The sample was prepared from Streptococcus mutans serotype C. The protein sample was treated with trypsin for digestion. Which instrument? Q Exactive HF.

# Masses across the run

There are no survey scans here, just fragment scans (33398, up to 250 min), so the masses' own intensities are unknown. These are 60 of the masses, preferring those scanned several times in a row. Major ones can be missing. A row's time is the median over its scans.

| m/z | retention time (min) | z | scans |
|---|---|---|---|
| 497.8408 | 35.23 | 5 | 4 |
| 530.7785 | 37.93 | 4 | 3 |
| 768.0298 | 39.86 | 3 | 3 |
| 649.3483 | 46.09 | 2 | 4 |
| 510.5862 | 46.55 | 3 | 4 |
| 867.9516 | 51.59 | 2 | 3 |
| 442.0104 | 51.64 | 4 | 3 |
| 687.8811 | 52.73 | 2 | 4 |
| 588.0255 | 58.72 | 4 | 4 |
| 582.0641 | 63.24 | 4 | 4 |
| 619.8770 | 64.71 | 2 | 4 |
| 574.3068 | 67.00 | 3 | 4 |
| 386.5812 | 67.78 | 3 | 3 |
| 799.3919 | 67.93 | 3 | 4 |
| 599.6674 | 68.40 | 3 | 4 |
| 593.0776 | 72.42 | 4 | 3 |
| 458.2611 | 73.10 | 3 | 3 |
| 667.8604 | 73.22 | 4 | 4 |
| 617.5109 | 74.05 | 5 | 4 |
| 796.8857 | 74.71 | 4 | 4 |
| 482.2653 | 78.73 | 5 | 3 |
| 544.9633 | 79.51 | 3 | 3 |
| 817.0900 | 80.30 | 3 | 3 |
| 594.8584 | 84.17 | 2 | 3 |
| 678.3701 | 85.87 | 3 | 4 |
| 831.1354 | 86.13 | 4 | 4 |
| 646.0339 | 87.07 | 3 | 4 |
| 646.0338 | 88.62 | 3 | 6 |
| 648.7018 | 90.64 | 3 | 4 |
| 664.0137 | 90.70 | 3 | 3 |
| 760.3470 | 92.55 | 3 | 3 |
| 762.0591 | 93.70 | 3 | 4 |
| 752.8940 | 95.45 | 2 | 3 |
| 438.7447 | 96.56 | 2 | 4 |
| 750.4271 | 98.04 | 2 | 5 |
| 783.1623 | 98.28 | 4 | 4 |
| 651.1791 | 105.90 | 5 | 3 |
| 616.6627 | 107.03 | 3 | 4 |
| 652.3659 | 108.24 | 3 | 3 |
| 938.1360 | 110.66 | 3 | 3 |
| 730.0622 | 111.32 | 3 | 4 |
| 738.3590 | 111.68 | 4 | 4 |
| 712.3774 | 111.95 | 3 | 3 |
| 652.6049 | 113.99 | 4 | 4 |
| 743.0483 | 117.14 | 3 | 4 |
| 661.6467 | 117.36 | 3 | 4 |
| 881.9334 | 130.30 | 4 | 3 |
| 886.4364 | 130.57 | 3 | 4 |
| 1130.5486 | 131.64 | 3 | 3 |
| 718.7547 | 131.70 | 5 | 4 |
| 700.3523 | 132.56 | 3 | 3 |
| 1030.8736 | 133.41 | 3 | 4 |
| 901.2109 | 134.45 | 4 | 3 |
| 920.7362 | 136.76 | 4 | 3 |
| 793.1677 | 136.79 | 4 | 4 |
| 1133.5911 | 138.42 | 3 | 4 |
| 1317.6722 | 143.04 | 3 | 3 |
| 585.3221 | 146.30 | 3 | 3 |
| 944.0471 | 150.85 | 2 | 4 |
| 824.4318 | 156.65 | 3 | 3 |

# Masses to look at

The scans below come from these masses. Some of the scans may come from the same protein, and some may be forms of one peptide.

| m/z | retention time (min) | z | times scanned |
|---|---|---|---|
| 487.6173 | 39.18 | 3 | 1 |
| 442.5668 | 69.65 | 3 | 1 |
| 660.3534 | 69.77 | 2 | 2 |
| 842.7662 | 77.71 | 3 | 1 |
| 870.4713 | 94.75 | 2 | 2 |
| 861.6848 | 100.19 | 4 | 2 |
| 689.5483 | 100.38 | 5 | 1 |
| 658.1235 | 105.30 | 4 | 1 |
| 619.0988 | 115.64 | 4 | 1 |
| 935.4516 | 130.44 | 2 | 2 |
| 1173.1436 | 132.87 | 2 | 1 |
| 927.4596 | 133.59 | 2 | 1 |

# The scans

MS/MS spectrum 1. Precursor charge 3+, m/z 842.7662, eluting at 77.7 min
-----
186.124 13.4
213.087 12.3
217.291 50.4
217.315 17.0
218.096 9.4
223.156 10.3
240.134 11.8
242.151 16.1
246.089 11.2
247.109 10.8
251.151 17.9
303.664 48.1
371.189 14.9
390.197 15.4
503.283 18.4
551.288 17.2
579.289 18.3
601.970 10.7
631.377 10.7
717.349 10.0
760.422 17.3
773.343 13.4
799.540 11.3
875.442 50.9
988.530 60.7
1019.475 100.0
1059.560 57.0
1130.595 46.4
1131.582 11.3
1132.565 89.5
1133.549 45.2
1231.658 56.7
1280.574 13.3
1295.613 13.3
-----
Best hit: LQEAHPDIDIYTAALDEKLNEK
Reliability: very high, 99%
Also possible: none found
From: Uracil phosphoribosyltransferase (upp, Q8DST6)
Assignments: 213.087 (int. PD), 242.151 (b2), 371.189 (b3), 390.197 (y3), 503.283 (y4), 579.289 (b5), 631.377 (y5), 717.349 (int. PDIDIY), 760.422 (y6), 773.343 (b7-H2O), 875.442 (y7), 988.530 (y8), 1019.475 (b9), 1059.560 (y9), 1130.595 (y10), 1132.565 (b10), 1231.658 (y11), 1295.613 (b11)

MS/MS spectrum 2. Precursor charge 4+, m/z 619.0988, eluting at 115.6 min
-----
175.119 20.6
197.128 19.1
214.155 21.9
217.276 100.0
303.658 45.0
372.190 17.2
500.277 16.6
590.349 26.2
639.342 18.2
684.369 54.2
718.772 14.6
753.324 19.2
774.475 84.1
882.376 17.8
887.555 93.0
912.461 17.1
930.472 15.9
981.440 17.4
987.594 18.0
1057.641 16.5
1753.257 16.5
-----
Best hit: QIFVVDPMLATGGSAVLAIDSLKK
Reliability: low, 60%
Also possible: none found
From: Uracil phosphoribosyltransferase (upp, Q8DST6), if the peptide is right
Assignments: 214.155 (a2), 372.190 (b3-NH3), 590.349 (y5), 684.369 (b6-H2O), 774.475 (y7), 887.555 (y8), 912.461 (b8-H2O), 930.472 (b8)

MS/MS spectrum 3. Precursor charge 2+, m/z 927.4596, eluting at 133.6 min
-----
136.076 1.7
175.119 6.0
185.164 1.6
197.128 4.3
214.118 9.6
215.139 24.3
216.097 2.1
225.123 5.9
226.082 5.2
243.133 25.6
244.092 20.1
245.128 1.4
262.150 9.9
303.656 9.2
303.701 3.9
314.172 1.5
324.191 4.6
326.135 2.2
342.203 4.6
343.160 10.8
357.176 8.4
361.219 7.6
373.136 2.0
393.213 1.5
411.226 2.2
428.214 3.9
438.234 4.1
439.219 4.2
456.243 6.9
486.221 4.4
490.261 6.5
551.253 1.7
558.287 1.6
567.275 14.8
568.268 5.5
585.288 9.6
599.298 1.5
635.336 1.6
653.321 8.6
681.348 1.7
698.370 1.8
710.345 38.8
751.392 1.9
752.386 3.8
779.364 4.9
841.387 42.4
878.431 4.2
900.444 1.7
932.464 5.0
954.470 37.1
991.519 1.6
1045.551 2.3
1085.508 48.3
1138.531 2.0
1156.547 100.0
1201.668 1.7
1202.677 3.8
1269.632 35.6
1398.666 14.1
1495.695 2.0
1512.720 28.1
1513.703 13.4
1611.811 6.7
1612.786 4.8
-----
Best hit: ELVNEIAMLMGYEVSR
Reliability: very high, 99%
Also possible: none found
From: Uracil phosphoribosyltransferase (upp, Q8DST6)
Assignments: 136.076 (Imm-Y), 175.119 (y1), 214.118 (int. VN), 215.139 (a2), 216.097 (int. NE-CO), 225.123 (b2-H2O), 226.082 (int. NE-H2O), 243.133 (b2), 244.092 (int. NE), 262.150 (y2), 314.172 (int. EIA), 324.191 (b3-H2O), 342.203 (b3), 343.160 (int. VNE), 357.176 (int. NEI), 361.219 (y3), 428.214 (int. NEIA), 438.234 (b4-H2O), 439.219 (b4-NH3), 456.243 (b4), 490.261 (y4), 567.275 (b5-H2O), 585.288 (b5), 653.321 (y5), 681.348 (b6-NH3), 698.370 (b6), 710.345 (y6), 751.392 (b7-H2O), 752.386 (b7-NH3), 841.387 (y7), 900.444 (b8), 954.470 (y8), 1085.508 (y9), 1138.531 (y10-H2O), 1156.547 (y10), 1269.632 (y11), 1398.666 (y12), 1495.695 (y13-NH3), 1512.720 (y13)

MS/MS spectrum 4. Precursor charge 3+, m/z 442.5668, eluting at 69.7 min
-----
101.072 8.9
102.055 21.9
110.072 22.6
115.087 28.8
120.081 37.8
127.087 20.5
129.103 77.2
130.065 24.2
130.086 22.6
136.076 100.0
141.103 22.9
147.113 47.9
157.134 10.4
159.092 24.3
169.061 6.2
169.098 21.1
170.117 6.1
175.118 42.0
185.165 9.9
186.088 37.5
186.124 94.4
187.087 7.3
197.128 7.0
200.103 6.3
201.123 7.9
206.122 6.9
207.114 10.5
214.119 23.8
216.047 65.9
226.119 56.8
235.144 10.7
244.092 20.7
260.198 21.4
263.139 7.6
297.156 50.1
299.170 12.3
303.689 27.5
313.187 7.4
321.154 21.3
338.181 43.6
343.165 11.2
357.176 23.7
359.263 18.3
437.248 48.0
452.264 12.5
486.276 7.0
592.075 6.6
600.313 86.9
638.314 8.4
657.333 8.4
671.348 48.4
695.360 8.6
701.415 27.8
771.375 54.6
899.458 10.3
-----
Best hit: ANLQDIAYVYR
Reliability: very high, 99%
Also possible: none found
From: RelA/SpoT domain-containing protein (SMU_1206c, Q8DTW4)
Assignments: 101.072 (Imm-Q), 136.076 (Imm-Y), 169.061 (b2-NH3), 175.118 (y1), 186.088 (b2), 299.170 (b3), 321.154 (y2-NH3), 338.181 (y2), 357.176 (int. LQD), 437.248 (y3), 600.313 (y4), 638.314 (b6-NH3), 671.348 (y5), 899.458 (y7)

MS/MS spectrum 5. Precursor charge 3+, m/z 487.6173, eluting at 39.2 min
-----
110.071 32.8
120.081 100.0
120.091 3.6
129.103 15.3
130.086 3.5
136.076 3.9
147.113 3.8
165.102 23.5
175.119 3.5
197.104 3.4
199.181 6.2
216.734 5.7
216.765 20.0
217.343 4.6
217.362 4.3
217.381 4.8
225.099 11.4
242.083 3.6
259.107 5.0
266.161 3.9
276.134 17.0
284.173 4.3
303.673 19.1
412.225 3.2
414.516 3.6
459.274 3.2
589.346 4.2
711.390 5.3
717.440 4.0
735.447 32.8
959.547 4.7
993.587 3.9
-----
Best hit: FQIISHPLIQHK
Reliability: very high, 99%
Also possible: none found
From: Uracil phosphoribosyltransferase (upp, Q8DST6)
Assignments: 110.071 (Imm-H), 120.081 (Imm-F), 129.103 (y1-H2O), 130.086 (y1-NH3), 147.113 (y1), 197.104 (int. SH-CO), 225.099 (int. SH), 259.107 (b2-NH3), 266.161 (y2-H2O), 276.134 (b2), 284.173 (y2), 412.225 (y3), 589.346 (b10²⁺), 735.447 (y6), 959.547 (y8)

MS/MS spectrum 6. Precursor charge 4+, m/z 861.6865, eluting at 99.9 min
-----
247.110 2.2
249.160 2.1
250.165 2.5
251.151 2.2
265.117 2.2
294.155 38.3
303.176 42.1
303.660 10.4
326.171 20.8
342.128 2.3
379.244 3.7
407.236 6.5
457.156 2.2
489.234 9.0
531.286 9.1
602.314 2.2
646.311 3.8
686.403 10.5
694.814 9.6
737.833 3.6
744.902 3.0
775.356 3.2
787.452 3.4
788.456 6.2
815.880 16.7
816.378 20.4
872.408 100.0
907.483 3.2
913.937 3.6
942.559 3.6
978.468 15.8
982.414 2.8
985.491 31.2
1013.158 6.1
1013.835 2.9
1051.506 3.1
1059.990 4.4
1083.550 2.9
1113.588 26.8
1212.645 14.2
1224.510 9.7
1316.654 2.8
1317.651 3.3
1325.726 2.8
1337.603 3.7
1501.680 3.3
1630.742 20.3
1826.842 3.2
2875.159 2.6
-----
Best hit: VGHIGMYRDEETLEPVEYLVKLPEDIDQR
Reliability: very high, 99%
Also possible: none found
From: Uracil phosphoribosyltransferase (upp, Q8DST6)
Assignments: 251.151 (int. HI), 294.155 (b3), 303.176 (y2), 326.171 (int. EPV), 342.128 (int. PED), 379.244 (a4), 407.236 (b4), 489.234 (int. PVEY), 531.286 (y4), 602.314 (int. PVEYL), 646.311 (y5), 694.814 (b12²⁺), 744.902 (y12²⁺), 775.356 (y6), 815.880 (b14²⁺), 816.378 (b14²⁺ 13C), 872.408 (y7), 907.483 (y15²⁺), 913.937 (b16²⁺), 978.468 (b17²⁺), 985.491 (y8), 1013.158 (y25³⁺), 1059.990 (b18²⁺), 1113.588 (y9), 1212.645 (y10), 1325.726 (y11), 1630.742 (b14)

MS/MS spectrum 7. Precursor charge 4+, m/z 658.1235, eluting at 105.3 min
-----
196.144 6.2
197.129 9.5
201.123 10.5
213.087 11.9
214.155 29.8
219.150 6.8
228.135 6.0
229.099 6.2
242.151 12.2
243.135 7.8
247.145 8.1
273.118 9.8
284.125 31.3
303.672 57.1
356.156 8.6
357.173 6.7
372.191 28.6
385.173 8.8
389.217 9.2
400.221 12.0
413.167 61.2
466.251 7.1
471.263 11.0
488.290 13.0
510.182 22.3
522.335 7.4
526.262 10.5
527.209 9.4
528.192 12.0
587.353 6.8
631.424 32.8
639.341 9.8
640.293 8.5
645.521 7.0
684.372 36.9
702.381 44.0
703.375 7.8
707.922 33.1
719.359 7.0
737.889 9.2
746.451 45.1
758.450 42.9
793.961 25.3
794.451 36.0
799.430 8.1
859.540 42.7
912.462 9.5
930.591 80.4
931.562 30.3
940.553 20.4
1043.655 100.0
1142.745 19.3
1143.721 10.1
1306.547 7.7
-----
Best hit: QIFVVDPMLATGGSAVLAIDSLKKR
Reliability: very high, 99%
Also possible: none found
From: Uracil phosphoribosyltransferase (upp, Q8DST6)
Assignments: 201.123 (int. SL), 213.087 (int. DP), 214.155 (a2), 219.150 (int. FV-CO), 229.099 (int. PM), 242.151 (b2), 247.145 (int. FV), 273.118 (int. GGSA), 372.191 (b3-NH3), 389.217 (b3), 471.263 (b4-NH3), 488.290 (b4), 522.335 (y9²⁺), 587.353 (b5), 631.424 (y5), 684.372 (b6-H2O), 702.381 (b6), 707.922 (y14²⁺), 746.451 (y6), 758.450 (y15²⁺), 793.961 (y16²⁺), 799.430 (b7), 859.540 (y7), 912.462 (b8-H2O), 930.591 (y8), 1043.655 (y9), 1142.745 (y10)

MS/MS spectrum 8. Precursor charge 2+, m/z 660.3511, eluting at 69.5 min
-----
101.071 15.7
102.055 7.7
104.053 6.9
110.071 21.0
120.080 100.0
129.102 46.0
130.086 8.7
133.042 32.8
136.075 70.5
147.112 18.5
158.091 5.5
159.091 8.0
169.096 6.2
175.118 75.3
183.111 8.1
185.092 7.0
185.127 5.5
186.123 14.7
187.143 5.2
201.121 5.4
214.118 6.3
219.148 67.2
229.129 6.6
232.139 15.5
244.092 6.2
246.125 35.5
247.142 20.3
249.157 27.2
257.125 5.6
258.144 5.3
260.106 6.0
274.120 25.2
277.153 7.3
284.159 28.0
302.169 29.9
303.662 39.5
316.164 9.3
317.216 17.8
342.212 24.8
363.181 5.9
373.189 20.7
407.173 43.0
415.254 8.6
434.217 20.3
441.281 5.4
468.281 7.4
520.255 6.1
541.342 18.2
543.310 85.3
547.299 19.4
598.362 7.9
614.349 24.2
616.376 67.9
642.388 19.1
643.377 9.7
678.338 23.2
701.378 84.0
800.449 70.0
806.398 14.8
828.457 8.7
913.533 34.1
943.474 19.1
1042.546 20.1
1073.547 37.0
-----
Best hit: FVC(+57.02)LVSAPEGLK
Reliability: high, 90%
Also possible: none found
From: Uracil phosphoribosyltransferase (upp, Q8DST6)
Assignments: 102.055 (Imm-E), 120.080 (Imm-F), 129.102 (y1-H2O), 130.086 (y1-NH3), 133.042 (Imm-C(cam)), 147.112 (y1), 169.096 (int. AP), 219.148 (a2), 229.129 (b2-H2O), 246.125 (int. C(+57.02)L-CO), 247.142 (b2), 258.144 (int. VSA), 260.106 (int. VC(+57.02)), 274.120 (int. C(+57.02)L), 317.216 (y3), 373.189 (int. VC(+57.02)L), 407.173 (b3), 520.255 (b4), 543.310 (y5), 614.349 (y6), 701.378 (y7), 800.449 (y8), 913.533 (y9)

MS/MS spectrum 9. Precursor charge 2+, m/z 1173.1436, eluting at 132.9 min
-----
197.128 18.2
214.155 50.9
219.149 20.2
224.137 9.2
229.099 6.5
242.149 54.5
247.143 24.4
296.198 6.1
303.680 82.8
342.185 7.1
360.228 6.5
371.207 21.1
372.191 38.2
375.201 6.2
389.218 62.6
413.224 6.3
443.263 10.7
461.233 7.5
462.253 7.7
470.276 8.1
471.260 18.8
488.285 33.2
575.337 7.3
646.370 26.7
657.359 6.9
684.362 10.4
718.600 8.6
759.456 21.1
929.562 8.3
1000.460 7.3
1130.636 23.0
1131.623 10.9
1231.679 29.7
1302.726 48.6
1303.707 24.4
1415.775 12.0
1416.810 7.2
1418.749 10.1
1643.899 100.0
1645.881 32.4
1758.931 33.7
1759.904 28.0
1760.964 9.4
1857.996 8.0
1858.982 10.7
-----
Compared with scan 7, this peptide measures about 284.19 Da lighter. The peaks in common include scan 7's b2, b3 and b4. Moved by the same mass: scan 7's y6 to 462.253 (y4 here), y7 to 575.337 (y5 here), y9 to 759.456 (y7 here).
Best hit: QIFVVDPMLATGGSAVLAIDSLK
Reliability: very high, 99%
Also possible: none found
From: Uracil phosphoribosyltransferase (upp, Q8DST6)
Assignments: 214.155 (a2), 219.149 (int. FV-CO), 224.137 (b2-H2O), 229.099 (int. PM), 242.149 (b2), 247.143 (int. FV), 342.185 (int. PML), 360.228 (int. IFV), 371.207 (b3-H2O), 372.191 (b3-NH3), 389.218 (b3), 462.253 (y4), 470.276 (b4-H2O), 471.260 (b4-NH3), 488.285 (b4), 575.337 (y5), 646.370 (y6), 684.362 (b6-H2O), 759.456 (y7), 929.562 (y9), 1130.636 (y12), 1231.679 (y13), 1302.726 (y14), 1643.899 (y17), 1758.931 (y18), 1857.996 (y19)

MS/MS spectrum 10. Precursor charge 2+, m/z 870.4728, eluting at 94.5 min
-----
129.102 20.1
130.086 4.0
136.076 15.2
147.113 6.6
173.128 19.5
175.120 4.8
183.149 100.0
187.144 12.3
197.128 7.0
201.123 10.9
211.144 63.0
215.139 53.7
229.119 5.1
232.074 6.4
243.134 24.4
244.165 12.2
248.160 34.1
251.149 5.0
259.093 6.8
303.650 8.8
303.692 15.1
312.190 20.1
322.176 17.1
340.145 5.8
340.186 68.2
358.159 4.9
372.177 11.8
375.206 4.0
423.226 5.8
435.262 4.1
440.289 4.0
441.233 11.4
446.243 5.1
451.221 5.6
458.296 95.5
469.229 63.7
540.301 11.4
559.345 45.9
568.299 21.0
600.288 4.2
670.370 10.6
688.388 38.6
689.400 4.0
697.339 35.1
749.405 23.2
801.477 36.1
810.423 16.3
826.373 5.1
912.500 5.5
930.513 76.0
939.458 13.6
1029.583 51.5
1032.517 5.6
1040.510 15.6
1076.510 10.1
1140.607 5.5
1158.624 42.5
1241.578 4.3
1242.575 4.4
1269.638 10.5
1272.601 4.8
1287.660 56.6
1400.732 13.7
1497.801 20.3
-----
Best hit: ELPLEEVEIETPITK
Reliability: very high, 99%
Also possible: none found
From: Uracil phosphoribosyltransferase (upp, Q8DST6)
Assignments: 129.102 (y1-H2O), 130.086 (y1-NH3), 147.113 (y1), 183.149 (int. LP-CO), 201.123 (int. EV-CO), 211.144 (int. LP), 215.139 (a2), 229.119 (int. EV), 243.134 (b2), 248.160 (y2), 259.093 (int. EE), 312.190 (a3), 322.176 (b3-H2O), 340.186 (b3), 358.159 (int. EEV), 372.177 (int. LEE), 435.262 (b4-H2O), 440.289 (y4-H2O), 441.233 (int. IETP), 458.296 (y4), 469.229 (int. PLEE), 559.345 (y5), 568.299 (int. PLEEV), 670.370 (y6-H2O), 688.388 (y6), 697.339 (int. PLEEVE), 749.405 (y13²⁺), 801.477 (y7), 810.423 (b7), 912.500 (y8-H2O), 930.513 (y8), 939.458 (b8), 1029.583 (y9), 1140.607 (y10-H2O), 1158.624 (y10), 1287.660 (y11), 1497.801 (y13)

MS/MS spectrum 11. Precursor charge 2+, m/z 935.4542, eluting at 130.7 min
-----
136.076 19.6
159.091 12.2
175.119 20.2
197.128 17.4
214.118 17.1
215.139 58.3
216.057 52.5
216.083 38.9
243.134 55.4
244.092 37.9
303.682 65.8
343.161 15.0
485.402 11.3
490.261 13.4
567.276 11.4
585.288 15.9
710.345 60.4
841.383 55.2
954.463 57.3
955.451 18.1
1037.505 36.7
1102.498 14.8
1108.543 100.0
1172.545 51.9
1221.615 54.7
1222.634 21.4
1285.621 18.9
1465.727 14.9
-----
Against scan 3, the neutral mass is about 15.99 Da heavier. The peaks in common include scan 3's b2, b5, y1, y4, y6, y7 and y8. Shifted by that mass: that scan's y10 to 1172.545, y11 to 1285.621.
Best hit: ELVNEIAM(+15.99)LMGYEVSR
Reliability: very high, 99%
Also possible: none found
From: Uracil phosphoribosyltransferase (upp, Q8DST6)
Assignments: 136.076 (Imm-Y), 175.119 (y1), 214.118 (int. VN), 215.139 (a2), 243.134 (b2), 244.092 (int. NE), 343.161 (int. VNE), 490.261 (y4), 567.276 (b5-H2O), 585.288 (b5), 710.345 (y6), 841.383 (y7), 954.463 (y8), 1037.505 (y9-CH4SO), 1108.543 (y10-CH4SO), 1172.545 (y10), 1285.621 (y11)

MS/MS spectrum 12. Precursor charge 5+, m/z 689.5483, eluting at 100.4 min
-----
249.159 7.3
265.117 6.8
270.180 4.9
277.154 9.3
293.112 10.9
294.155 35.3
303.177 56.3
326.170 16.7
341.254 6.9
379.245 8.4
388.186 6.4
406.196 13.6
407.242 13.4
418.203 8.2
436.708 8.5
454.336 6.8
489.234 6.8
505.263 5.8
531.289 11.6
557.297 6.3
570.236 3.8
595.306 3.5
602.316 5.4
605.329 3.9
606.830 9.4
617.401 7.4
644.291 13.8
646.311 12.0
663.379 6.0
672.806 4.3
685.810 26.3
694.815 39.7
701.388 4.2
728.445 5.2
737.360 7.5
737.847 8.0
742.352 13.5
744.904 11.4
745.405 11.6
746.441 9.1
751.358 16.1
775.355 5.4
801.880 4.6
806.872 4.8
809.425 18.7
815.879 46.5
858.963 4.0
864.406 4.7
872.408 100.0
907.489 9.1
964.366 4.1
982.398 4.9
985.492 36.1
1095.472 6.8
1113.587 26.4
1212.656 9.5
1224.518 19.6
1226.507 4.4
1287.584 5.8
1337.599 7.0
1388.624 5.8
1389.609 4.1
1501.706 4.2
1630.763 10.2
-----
Same neutral mass as scan 6, in a different charge state and at about the same time. Recurring here: that scan's y5, y6, y7, y8, y9, y10, y12²⁺ and y15²⁺.
Best hit: VGHIGMYRDEETLEPVEYLVKLPEDIDQR
Reliability: very high, 99%
Also possible: none found
From: Uracil phosphoribosyltransferase (upp, Q8DST6)
Assignments: 249.159 (int. YL-CO), 265.117 (int. EY-CO), 277.154 (int. YL), 293.112 (int. EY), 294.155 (b3), 303.177 (y2), 326.170 (int. EPV), 341.254 (int. LVK), 379.245 (a4), 388.186 (y6²⁺), 406.196 (int. EYL), 407.242 (b4), 418.203 (y3), 436.708 (y7²⁺), 454.336 (int. LVKL), 489.234 (int. PVEY), 505.263 (int. VEYL), 531.289 (y4), 557.297 (y9²⁺), 570.236 (int. PEDID), 595.306 (b6), 602.316 (int. PVEYL), 605.329 (y15³⁺), 606.830 (y10²⁺), 644.291 (b11²⁺), 646.311 (y5), 663.379 (y11²⁺), 685.810 (b12-H2O²⁺), 694.815 (b12²⁺), 701.388 (int. PVEYLV), 742.352 (b13-H2O²⁺), 744.904 (y12²⁺), 745.405 (y12²⁺ 13C), 751.358 (b13²⁺), 775.355 (y6), 806.872 (b14-H2O²⁺), 809.425 (y13²⁺), 815.879 (b14²⁺), 858.963 (y14²⁺), 864.406 (b15²⁺), 872.408 (y7), 907.489 (y15²⁺), 985.492 (y8), 1113.587 (y9), 1212.656 (y10), 1287.584 (b11), 1388.624 (b12), 1501.706 (b13), 1630.763 (b14)

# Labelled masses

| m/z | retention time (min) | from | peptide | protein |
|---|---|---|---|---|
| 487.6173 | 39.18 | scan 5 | FQIISHPLIQHK | upp |
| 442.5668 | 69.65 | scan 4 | ANLQDIAYVYR | RelA/SpoT domain-containing protein (Q8DTW4) |
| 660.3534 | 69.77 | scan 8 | FVC(+57.02)LVSAPEGLK | upp |
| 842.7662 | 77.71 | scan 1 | LQEAHPDIDIYTAALDEKLNEK | upp |
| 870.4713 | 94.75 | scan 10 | ELPLEEVEIETPITK | upp |
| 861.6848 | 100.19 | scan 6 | VGHIGMYRDEETLEPVEYLVKLPEDIDQR | upp |
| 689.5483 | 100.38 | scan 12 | VGHIGMYRDEETLEPVEYLVKLPEDIDQR | upp |
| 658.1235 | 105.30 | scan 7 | QIFVVDPMLATGGSAVLAIDSLKKR | upp |
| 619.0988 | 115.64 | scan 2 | QIFVVDPMLATGGSAVLAIDSLKK (uncertain) | upp, if the peptide is right |
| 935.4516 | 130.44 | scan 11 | ELVNEIAM(+15.99)LMGYEVSR | upp |
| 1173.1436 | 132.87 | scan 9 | QIFVVDPMLATGGSAVLAIDSLK | upp |
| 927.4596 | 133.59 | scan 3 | ELVNEIAMLMGYEVSR | upp |

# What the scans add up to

- Scans 1, 3, 5, 6, 7, 8, 9, 10, 11 and 12: 8 peptides of Uracil phosphoribosyltransferase (upp, Q8DST6). These scans cover residues 4-15, 31-61, 97-150, 157-168 and 170-191 of its 209 residues. Scan 2 may belong here too.